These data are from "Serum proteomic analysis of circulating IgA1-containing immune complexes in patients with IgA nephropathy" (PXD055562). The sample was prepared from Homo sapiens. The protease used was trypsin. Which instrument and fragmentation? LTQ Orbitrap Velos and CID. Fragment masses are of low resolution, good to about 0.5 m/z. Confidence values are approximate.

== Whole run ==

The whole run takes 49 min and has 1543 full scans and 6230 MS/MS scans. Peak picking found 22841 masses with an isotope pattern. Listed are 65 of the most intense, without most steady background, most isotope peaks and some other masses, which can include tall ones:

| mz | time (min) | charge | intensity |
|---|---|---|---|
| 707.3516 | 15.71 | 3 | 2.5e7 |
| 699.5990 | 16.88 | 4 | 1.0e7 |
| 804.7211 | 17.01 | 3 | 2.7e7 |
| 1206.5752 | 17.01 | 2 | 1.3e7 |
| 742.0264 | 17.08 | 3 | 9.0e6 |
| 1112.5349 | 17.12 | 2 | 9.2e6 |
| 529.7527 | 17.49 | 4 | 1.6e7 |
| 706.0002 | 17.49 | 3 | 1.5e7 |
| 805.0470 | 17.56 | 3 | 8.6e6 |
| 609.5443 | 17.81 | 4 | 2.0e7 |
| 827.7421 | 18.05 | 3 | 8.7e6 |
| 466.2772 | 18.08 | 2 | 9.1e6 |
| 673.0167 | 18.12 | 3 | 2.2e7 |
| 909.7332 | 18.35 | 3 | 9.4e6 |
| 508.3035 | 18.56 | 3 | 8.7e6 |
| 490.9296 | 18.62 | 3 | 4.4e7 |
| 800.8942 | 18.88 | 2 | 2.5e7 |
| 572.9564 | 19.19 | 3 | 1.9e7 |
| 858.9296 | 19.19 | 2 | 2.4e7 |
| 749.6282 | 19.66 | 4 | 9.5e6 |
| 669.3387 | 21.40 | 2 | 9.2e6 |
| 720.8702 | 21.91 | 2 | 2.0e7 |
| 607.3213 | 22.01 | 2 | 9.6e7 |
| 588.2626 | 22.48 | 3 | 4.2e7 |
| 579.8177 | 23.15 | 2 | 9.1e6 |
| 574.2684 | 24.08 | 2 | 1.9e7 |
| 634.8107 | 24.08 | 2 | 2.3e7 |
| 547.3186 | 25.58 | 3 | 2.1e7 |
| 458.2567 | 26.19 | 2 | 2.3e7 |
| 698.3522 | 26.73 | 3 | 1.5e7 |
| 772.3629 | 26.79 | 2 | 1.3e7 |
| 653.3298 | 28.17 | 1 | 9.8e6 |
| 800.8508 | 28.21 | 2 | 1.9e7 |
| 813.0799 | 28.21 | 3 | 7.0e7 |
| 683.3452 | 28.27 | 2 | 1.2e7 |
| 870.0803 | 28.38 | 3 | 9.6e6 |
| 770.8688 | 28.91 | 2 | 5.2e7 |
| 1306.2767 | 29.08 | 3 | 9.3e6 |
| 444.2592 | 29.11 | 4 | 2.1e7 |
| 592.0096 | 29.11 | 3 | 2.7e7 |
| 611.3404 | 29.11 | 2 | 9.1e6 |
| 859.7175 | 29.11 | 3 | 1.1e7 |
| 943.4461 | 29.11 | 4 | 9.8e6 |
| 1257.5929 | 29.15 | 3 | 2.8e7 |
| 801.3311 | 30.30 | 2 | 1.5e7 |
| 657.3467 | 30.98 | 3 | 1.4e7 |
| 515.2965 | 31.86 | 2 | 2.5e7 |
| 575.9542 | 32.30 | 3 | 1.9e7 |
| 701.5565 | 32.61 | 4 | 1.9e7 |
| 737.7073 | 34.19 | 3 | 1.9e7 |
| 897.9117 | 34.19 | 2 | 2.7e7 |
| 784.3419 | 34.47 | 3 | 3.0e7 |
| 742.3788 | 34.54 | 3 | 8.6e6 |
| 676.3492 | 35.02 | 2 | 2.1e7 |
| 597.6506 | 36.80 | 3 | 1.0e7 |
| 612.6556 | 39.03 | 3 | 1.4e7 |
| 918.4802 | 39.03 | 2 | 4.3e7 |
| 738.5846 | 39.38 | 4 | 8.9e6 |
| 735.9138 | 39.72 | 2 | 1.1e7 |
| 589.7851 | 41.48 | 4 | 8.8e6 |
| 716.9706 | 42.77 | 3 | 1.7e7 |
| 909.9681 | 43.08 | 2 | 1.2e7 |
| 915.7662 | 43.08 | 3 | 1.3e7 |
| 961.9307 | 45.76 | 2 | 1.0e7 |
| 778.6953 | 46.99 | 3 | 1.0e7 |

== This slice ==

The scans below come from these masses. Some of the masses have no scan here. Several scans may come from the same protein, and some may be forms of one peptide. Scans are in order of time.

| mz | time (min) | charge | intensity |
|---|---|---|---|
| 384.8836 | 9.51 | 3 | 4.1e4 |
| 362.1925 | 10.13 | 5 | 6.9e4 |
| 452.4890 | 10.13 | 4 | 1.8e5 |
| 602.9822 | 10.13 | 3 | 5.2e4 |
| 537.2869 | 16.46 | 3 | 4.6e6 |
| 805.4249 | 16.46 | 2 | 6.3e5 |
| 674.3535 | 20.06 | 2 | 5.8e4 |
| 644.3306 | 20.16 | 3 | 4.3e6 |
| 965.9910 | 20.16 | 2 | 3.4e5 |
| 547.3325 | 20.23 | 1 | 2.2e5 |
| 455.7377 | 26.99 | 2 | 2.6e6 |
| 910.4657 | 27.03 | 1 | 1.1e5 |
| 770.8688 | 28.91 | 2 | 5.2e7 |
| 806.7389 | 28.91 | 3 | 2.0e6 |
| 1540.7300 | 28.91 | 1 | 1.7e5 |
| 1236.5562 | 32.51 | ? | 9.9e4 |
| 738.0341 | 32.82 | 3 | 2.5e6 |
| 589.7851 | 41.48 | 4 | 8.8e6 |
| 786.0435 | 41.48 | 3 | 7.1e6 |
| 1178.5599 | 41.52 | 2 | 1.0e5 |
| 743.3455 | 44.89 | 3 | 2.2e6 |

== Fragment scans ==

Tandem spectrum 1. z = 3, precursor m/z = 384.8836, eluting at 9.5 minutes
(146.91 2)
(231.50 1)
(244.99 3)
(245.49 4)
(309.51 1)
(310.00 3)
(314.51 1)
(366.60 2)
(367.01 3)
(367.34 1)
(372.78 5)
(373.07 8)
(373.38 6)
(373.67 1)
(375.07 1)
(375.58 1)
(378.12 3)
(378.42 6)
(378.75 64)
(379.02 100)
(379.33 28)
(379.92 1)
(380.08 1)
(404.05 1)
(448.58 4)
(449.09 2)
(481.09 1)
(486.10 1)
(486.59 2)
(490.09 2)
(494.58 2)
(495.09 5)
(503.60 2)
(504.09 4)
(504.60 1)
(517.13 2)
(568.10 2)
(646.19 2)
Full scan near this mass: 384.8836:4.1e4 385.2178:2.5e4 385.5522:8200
Putative IDs: not identified

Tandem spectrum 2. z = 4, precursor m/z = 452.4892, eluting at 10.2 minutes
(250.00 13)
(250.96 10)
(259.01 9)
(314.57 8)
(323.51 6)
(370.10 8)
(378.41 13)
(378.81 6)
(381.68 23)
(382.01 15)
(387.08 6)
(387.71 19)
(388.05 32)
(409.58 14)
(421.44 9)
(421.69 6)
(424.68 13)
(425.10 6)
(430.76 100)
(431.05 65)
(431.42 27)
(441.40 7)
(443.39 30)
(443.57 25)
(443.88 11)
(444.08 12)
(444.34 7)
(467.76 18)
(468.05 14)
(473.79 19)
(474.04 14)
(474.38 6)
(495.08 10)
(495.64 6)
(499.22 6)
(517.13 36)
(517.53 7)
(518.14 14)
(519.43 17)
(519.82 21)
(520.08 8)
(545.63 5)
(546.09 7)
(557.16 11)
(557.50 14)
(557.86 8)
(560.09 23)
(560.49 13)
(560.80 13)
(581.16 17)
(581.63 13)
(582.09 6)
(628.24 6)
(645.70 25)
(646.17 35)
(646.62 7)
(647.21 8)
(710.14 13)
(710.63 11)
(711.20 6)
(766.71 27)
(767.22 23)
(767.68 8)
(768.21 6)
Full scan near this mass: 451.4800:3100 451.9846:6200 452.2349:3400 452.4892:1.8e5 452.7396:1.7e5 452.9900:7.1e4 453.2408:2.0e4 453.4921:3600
Putative IDs:
#1 HLHEGAKSETAEELKK (near certain)
What each peak is: 646.17 = y5, 517.53 = y9++, 387.08 = b7++, 495.08 = b9++, 545.63 = b10++, 581.16 = b11++, 766.71 = b14++, 628.24 = y5-H2O, 259.01 = b4++ or y4++, 388.05 = y3 or b3, 517.13 = y4 or b4, 645.70 = y12++ or b12++, 710.14 = b13++ or y13++

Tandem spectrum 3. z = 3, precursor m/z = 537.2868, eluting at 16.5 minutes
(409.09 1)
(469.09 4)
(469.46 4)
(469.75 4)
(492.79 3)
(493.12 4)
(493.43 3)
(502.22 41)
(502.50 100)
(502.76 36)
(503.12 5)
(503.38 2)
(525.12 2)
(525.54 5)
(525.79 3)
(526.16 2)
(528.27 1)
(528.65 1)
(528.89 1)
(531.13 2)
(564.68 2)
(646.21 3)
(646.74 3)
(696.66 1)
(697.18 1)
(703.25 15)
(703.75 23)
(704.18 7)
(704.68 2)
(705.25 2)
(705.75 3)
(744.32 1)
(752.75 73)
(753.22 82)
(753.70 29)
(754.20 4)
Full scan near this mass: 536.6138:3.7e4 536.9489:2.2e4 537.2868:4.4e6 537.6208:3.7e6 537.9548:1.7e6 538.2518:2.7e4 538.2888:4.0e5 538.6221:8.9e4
Putative IDs:
#1 TVDKSTGKPTLYNVS (near certain)
What each peak is: 703.75 = b13++, 753.22 = b14++, 502.50 = b14+++

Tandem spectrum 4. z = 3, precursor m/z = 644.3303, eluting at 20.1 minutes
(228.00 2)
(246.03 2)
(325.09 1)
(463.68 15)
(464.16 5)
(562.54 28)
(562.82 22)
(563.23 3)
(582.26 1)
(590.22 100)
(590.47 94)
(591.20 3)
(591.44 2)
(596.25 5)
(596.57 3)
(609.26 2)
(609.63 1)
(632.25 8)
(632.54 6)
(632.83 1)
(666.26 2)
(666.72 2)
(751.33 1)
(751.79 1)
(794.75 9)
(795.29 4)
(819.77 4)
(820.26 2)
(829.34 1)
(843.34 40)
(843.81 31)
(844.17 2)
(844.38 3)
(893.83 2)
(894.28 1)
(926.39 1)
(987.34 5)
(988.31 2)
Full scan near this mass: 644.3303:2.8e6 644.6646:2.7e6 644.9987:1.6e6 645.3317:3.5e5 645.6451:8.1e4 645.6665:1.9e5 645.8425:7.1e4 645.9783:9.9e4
Putative IDs:
#1 SGTPSGILYEPPAEKEQK (very likely)
What each peak is: 463.68 = y8++, 666.26 = y11++, 794.75 = y14++, 843.34 = y15++, 562.54 = y15+++, 893.83 = y16++, 596.57 = y16+++, 590.47 = y16-H2O+++, 228.00 = b3-H2O

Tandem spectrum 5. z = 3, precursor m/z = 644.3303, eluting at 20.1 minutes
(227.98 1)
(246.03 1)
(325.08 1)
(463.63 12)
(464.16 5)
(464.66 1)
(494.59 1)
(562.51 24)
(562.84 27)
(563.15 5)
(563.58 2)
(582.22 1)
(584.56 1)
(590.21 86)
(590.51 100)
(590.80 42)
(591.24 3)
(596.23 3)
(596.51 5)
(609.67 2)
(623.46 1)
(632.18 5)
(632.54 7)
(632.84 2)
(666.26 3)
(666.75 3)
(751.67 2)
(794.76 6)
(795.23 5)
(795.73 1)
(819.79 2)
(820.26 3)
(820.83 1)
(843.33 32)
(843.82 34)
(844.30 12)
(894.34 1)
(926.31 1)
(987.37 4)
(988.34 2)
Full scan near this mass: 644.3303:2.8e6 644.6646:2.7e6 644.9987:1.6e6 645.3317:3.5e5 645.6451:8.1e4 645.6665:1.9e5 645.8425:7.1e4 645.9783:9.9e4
Same precursor as scan 4 and at about the same time. The peaks in common include that scan's y8++, y11++, y14++, y15++, y15+++ and y16+++.
Putative IDs:
#1 SGTPSGILYEPPAEKEQK (very likely)
What each peak is: 463.63 = y8++, 666.26 = y11++, 794.76 = y14++, 843.82 = y15++, 562.84 = y15+++, 596.51 = y16+++

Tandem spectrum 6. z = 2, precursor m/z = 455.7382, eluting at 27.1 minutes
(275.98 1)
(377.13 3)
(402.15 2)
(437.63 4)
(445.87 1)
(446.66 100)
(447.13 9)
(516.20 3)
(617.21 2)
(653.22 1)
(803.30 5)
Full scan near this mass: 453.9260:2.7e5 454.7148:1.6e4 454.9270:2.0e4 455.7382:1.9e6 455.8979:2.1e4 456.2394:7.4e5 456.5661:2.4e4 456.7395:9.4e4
Putative IDs:
#1 EKYLTWA (near certain)
What each peak is: 275.98 = y2, 377.13 = y3, 516.20 = b4-H2O, 617.21 = b5-H2O, 803.30 = b6-H2O, 446.66 = precursor-H2O++

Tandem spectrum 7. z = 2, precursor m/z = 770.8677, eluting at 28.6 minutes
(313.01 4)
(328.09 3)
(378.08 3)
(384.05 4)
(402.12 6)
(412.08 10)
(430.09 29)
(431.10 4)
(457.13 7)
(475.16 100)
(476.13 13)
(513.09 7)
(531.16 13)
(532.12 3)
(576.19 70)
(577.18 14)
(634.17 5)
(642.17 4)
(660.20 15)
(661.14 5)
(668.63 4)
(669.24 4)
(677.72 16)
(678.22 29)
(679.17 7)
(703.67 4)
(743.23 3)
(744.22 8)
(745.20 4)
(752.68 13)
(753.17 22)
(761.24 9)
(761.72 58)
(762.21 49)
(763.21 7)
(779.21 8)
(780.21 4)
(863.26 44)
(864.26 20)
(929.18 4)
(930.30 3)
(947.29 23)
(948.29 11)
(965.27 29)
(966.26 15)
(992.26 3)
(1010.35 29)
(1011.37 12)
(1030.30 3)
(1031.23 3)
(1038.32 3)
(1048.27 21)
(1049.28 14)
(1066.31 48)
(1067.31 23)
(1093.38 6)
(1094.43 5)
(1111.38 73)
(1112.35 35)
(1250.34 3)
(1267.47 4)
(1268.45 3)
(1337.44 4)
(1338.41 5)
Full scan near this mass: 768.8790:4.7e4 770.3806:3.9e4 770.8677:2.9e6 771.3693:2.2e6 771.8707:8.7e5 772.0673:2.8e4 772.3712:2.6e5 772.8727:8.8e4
Putative IDs:
#1 DASGVTFTWTPSSGK (near certain)
What each peak is: 378.08 = y4, 475.16 = y5, 576.19 = y6, 762.21 = y7, 863.26 = y8, 1010.35 = y9, 1111.38 = y10, 1267.47 = y12, 634.17 = y12++, 677.72 = y13++, 430.09 = b5, 531.16 = b6, 678.22 = b7, 779.21 = b8, 965.27 = b9, 1066.31 = b10, 1250.34 = b12, 1337.44 = b13, 457.13 = y5-H2O, 744.22 = y7-H2O, 992.26 = y9-H2O, 1093.38 = y10-H2O, 313.01 = b4-H2O, 412.08 = b5-H2O, 513.09 = b6-H2O, 660.20 = b7-H2O, 761.24 = b8-H2O, 947.29 = b9-H2O, 1048.27 = b10-H2O, 402.12 = a5, 1038.32 = a10, 761.72 = precursor-H2O++, 431.10 = b5 isotope, 476.13 = y5 isotope, 532.12 = b6 isotope, 577.18 = y6 isotope, 661.14 = b7-H2O isotope, 679.17 = b7 isotope, 763.21 = y7 isotope, 780.21 = b8 isotope, 864.26 = y8 isotope, 948.29 = b9-H2O isotope, 966.26 = b9 isotope, 1011.37 = y9 isotope, 1049.28 = b10-H2O isotope, 1067.31 = b10 isotope, 1112.35 = y10 isotope, 1268.45 = y12 isotope

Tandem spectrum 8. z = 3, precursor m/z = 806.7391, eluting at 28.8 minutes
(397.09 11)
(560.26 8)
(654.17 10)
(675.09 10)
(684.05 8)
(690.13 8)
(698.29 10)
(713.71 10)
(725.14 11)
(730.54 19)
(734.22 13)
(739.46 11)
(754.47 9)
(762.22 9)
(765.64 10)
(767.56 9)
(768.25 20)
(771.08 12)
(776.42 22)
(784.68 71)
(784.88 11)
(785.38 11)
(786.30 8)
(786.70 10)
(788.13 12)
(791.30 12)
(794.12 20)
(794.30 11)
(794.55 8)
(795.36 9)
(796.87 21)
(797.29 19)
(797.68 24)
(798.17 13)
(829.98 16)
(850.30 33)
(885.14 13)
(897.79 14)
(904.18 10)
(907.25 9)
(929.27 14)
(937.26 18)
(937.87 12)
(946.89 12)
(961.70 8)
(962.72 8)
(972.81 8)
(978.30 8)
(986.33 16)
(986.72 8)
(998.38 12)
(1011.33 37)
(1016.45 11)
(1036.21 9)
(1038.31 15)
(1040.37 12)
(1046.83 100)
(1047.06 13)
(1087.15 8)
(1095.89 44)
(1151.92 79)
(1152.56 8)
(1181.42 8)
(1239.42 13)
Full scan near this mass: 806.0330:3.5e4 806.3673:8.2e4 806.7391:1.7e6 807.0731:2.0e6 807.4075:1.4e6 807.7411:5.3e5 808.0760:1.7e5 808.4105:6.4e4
Putative IDs:
#1 IMNHKNSLTFPDDNDISKEAK as its M+1 isotope (long shot)
What each peak is: 690.13 = y12++, 796.87 = y14++, 897.79 = y16++, 961.70 = y17++, 1087.15 = y19++, 1152.56 = y20++, 1036.21 = b18++

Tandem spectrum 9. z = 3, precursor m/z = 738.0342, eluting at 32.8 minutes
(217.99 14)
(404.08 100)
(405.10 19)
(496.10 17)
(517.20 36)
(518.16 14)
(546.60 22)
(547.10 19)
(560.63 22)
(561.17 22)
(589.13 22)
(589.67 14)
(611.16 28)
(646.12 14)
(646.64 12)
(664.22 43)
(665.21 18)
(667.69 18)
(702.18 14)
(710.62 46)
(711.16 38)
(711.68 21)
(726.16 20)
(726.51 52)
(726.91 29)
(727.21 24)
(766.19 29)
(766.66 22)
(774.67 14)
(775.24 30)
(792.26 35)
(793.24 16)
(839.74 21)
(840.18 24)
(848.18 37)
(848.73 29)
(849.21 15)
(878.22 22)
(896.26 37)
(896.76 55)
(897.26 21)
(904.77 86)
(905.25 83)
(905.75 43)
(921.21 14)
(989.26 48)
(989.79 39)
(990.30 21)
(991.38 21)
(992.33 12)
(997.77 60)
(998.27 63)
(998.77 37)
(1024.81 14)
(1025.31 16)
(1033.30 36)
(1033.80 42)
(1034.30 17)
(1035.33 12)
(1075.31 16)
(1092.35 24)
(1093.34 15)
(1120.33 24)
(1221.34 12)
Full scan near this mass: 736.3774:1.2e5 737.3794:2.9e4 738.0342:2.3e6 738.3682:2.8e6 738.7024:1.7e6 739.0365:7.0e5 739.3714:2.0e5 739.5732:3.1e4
Putative IDs: unassigned

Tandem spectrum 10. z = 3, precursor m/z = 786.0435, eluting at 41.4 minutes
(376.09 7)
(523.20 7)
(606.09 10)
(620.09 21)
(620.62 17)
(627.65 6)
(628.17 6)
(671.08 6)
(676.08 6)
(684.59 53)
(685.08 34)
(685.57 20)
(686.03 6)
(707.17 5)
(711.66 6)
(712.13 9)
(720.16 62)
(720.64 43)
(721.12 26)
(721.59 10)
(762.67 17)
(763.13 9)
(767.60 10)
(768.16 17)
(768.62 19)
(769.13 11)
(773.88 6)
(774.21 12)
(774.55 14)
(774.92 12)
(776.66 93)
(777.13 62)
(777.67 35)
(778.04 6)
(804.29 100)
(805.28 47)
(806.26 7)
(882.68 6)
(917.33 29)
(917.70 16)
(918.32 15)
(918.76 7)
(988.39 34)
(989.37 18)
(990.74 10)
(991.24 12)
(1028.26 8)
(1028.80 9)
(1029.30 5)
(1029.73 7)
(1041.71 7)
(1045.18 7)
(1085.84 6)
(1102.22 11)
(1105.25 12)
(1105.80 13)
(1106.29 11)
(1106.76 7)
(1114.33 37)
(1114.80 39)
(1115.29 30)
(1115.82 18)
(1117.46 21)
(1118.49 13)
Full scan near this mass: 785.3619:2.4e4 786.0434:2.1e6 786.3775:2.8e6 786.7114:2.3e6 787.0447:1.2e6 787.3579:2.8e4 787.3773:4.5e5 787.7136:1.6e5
Putative IDs:
#1 KGETFSC[+45.9877]M[+15.9949]VGHEALPLAFTQK (very likely)
What each peak is: 376.09 = y3, 707.17 = y6, 804.29 = y7, 988.39 = y9, 1117.46 = y10, 627.65 = y11++, 1085.84 = y19++, 1114.80 = y20++, 1045.18 = b9, 1102.22 = b10, 620.09 = b11++, 684.59 = b12++, 720.16 = b13++, 776.66 = b14++, 991.24 = b18++, 1028.26 = b9-NH3, 917.33 = y8 or b17++, 1105.25 = b20++ or y20-H2O++, 805.28 = y7 isotope, 989.37 = y9 isotope, 1118.49 = y10 isotope

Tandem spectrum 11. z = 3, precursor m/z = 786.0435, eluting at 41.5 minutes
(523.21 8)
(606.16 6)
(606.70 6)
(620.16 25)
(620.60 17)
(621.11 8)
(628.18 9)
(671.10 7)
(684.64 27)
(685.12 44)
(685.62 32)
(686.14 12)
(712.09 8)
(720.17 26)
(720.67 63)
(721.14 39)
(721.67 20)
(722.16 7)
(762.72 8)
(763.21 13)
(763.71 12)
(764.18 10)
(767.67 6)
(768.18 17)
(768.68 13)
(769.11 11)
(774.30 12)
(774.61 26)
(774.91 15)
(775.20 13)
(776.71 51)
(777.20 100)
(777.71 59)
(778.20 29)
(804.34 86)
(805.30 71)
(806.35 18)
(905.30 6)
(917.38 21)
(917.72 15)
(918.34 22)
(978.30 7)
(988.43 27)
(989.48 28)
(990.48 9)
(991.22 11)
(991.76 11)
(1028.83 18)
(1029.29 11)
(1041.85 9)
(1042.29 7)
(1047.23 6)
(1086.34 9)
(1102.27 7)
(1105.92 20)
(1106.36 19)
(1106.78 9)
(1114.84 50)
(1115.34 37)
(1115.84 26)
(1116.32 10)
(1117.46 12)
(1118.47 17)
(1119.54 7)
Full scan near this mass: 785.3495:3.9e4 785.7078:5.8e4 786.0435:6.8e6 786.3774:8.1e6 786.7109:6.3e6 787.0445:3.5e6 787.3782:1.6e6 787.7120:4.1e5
Same precursor as scan 10 and at about the same time. The peaks in common include that scan's b10, b11++, b18++, y7, y9, y10 and y20++.
Putative IDs:
#1 KGETFSC[+45.9877]M[+15.9949]VGHEALPLAFTQK (very likely)
What each peak is: 523.21 = y4, 804.34 = y7, 988.43 = y9, 1117.46 = y10, 1114.84 = y20++, 1102.27 = b10, 620.16 = b11++, 685.12 = b12++, 720.67 = b13++, 777.20 = b14++, 991.22 = b18++, 767.67 = b14-H2O++, 917.38 = y8 or b17++

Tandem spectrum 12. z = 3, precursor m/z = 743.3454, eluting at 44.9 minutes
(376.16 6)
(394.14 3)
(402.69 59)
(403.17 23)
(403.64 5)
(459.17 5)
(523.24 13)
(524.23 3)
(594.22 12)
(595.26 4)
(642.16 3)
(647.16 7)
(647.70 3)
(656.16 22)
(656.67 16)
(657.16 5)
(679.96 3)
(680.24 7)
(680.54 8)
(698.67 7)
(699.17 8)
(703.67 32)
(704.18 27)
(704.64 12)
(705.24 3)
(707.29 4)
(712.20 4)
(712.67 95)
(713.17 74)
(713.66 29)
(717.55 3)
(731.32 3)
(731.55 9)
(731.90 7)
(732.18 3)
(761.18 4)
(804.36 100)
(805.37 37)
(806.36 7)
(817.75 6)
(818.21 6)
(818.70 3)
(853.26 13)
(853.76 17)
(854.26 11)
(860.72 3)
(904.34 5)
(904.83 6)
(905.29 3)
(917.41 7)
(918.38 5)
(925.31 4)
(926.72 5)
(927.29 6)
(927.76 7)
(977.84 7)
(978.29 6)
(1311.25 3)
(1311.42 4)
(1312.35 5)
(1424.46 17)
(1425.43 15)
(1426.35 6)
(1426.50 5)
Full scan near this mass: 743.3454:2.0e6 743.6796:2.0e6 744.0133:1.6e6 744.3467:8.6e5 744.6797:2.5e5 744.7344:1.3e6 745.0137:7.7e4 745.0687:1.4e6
Relative to scan 10, this peptide measures about 128.09 Da lighter. Recurring here: scan 10's y3, y6 and y7. Moved by the same mass, divided by the ion's charge: scan 10's b14++ to 712.67 (b13++ here).
Putative IDs:
#1 GETFSC[+45.9877]M[+15.9949]VGHEALPLAFTQK (likely)
#2 GETFSC[+45.9877]MVGH[+15.9949]EALPLAFTQK (long shot)
Same sequence; the site is what is uncertain.
What each peak is, assuming the first: 376.16 = y3, 523.24 = y4, 594.22 = y5, 707.29 = y6, 804.36 = y7, 402.69 = y7++, 818.21 = b7, 1311.42 = b12, 1424.46 = b13, 712.67 = b13++, 761.18 = b14++, 817.75 = b15++, 853.26 = b16++, 703.67 = b13-H2O++, 656.16 = b12++ or y12++, 524.23 = y4 isotope, 595.26 = y5 isotope, 805.37 = y7 isotope, 1425.43 = b13 isotope

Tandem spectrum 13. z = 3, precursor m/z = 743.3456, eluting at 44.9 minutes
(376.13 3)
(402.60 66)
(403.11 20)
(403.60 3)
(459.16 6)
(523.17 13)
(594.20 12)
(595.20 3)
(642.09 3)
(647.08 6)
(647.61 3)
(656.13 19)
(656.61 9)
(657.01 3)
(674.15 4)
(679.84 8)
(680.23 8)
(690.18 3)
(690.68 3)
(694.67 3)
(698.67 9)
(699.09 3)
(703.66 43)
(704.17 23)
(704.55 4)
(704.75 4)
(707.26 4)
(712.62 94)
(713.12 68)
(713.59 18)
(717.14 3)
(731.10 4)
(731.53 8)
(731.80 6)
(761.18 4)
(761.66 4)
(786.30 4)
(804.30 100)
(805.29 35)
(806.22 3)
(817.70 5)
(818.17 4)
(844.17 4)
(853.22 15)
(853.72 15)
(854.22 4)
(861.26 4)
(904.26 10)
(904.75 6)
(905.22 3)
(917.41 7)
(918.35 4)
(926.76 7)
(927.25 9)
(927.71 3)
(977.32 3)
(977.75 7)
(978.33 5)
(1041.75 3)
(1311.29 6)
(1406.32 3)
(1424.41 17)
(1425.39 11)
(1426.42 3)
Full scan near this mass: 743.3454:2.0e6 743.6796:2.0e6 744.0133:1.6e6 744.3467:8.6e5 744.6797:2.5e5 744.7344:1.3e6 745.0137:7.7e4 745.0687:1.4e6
Against scan 10, this peptide measures about 128.09 Da lighter. The peaks in common include that scan's y3, y6 and y7. Shifted by that mass, divided by the ion's charge: scan 10's b14++ to 712.62 (b13++ here), b18++ to 927.25 (b17++ here).
Putative IDs:
#1 GETFSC[+45.9877]M[+15.9949]VGHEALPLAFTQK (likely)
#2 GETFSC[+45.9877]MVGH[+15.9949]EALPLAFTQK (long shot)
Same sequence; the site is what is uncertain.
What each peak is, assuming the first: 376.13 = y3, 523.17 = y4, 594.20 = y5, 707.26 = y6, 804.30 = y7, 402.60 = y7++, 818.17 = b7, 1311.29 = b12, 1424.41 = b13, 712.62 = b13++, 761.18 = b14++, 817.70 = b15++, 853.22 = b16++, 927.25 = b17++, 977.32 = b18++, 786.30 = y7-H2O, 703.66 = b13-H2O++, 656.13 = b12++ or y12++, 595.20 = y5 isotope, 805.29 = y7 isotope, 1425.39 = b13 isotope

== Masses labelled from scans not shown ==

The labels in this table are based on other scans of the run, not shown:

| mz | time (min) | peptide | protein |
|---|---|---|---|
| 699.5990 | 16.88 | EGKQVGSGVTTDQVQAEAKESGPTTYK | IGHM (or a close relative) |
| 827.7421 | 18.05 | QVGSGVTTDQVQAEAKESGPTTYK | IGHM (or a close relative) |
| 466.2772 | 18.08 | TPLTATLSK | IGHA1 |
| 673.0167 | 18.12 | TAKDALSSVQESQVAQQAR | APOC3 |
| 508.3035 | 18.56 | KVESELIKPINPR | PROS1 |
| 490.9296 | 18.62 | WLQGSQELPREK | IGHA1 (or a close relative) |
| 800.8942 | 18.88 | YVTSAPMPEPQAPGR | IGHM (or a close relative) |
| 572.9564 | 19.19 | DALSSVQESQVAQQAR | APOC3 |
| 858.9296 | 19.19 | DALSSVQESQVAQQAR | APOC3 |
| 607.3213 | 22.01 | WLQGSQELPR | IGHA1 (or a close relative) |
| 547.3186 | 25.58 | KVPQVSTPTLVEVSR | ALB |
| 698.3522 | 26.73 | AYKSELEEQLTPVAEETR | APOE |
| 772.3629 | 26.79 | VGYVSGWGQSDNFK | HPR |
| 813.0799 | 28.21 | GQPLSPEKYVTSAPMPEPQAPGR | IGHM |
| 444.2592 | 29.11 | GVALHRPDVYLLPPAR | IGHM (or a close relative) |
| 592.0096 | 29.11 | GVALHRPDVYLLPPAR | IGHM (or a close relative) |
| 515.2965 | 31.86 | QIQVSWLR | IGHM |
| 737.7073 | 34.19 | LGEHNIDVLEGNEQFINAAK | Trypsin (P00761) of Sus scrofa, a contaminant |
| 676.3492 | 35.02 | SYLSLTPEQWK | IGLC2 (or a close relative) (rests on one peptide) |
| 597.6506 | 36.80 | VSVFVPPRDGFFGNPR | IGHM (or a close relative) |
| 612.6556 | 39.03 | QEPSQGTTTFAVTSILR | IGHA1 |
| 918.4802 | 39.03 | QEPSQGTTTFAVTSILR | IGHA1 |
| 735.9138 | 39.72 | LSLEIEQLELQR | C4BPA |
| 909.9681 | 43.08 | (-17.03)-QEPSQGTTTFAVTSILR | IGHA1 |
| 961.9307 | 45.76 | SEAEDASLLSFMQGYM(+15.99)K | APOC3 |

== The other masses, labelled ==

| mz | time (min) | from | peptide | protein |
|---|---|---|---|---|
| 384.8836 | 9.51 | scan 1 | not assigned | - |
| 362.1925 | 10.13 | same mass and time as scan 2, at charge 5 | HLHEGAKSETAEELKK | APOL1 |
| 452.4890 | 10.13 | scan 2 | HLHEGAKSETAEELKK | APOL1 |
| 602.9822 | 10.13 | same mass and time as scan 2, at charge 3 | HLHEGAKSETAEELKK | APOL1 |
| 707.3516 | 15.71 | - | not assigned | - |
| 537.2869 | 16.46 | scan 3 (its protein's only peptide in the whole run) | TVDKSTGKPTLYNVS | Immunoglobulin mu heavy chain (P0DOX6) (rests on one peptide) |
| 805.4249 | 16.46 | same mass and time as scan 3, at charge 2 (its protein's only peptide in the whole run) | TVDKSTGKPTLYNVS | Immunoglobulin mu heavy chain (P0DOX6) (rests on one peptide) |
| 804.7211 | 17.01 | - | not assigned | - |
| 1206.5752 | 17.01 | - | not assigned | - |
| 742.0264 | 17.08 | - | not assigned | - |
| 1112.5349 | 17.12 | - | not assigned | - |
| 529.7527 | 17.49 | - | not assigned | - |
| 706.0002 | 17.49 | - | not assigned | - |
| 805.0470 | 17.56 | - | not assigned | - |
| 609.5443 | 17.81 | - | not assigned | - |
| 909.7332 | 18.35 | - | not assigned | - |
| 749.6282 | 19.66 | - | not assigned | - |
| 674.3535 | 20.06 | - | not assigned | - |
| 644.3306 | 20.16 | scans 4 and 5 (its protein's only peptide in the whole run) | SGTPSGILYEPPAEKEQK | CD5L (rests on one peptide) |
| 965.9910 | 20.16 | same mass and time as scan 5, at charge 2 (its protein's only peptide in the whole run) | SGTPSGILYEPPAEKEQK | CD5L (rests on one peptide) |
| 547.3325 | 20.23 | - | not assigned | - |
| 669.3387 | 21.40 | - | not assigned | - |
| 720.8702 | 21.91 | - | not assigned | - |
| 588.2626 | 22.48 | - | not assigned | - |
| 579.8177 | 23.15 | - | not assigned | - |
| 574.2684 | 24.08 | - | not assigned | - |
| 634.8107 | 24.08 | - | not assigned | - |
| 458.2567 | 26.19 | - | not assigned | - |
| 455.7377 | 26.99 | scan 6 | EKYLTWA | IGHA1 (or a close relative) |
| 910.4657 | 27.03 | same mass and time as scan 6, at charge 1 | EKYLTWA | IGHA1 (or a close relative) |
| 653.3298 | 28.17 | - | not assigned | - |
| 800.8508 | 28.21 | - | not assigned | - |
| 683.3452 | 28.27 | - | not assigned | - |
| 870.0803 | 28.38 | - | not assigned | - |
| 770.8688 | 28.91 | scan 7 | DASGVTFTWTPSSGK | IGHA1 |
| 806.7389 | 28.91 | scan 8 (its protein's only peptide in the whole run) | IMNHKNSLTFPDDNDISKEAK as its M+1 isotope (only a guess) | ROCK1, if the peptide is right (rests on one peptide) |
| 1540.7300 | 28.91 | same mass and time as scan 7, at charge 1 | DASGVTFTWTPSSGK | IGHA1 |
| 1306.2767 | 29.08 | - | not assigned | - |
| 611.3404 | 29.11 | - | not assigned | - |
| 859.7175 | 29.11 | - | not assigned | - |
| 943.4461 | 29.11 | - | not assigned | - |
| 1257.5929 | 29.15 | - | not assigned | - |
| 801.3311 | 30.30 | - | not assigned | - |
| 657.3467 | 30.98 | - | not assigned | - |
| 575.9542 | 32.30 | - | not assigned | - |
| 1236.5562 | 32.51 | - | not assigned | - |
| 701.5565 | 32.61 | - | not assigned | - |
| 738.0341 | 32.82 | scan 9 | not assigned | - |
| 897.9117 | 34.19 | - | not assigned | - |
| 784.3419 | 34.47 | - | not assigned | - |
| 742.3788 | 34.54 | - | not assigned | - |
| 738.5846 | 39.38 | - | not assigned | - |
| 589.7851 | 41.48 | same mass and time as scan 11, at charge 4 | KGETFSC[+45.9877]M[+15.9949]VGHEALPLAFTQK | Immunoglobulin alpha-2 heavy chain (P0DOX2) (or a close relative) |
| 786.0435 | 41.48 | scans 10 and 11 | KGETFSC[+45.9877]M[+15.9949]VGHEALPLAFTQK | Immunoglobulin alpha-2 heavy chain (P0DOX2) (or a close relative) |
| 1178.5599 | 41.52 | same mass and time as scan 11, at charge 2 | KGETFSC[+45.9877]M[+15.9949]VGHEALPLAFTQK | Immunoglobulin alpha-2 heavy chain (P0DOX2) (or a close relative) |
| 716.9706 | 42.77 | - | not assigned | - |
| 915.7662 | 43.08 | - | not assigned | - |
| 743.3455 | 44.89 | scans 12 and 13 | GETFSC[+45.9877]M[+15.9949]VGHEALPLAFTQK (site uncertain) | Immunoglobulin alpha-2 heavy chain (P0DOX2) (or a close relative) |
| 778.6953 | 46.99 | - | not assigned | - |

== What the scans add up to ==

- Scans 6 and 7: 2 peptides of Immunoglobulin heavy constant alpha 1 (IGHA1, P01876). These scans cover residues 154-168 and 274-280 of its 398 residues. 1 of the peptides could also come from a close relative.
- Scans 10, 11, 12 and 13: 2 peptides of Immunoglobulin alpha-2 heavy chain (P0DOX2). These scans cover residues 409-429 of its 455 residues. Each could also come from a close relative.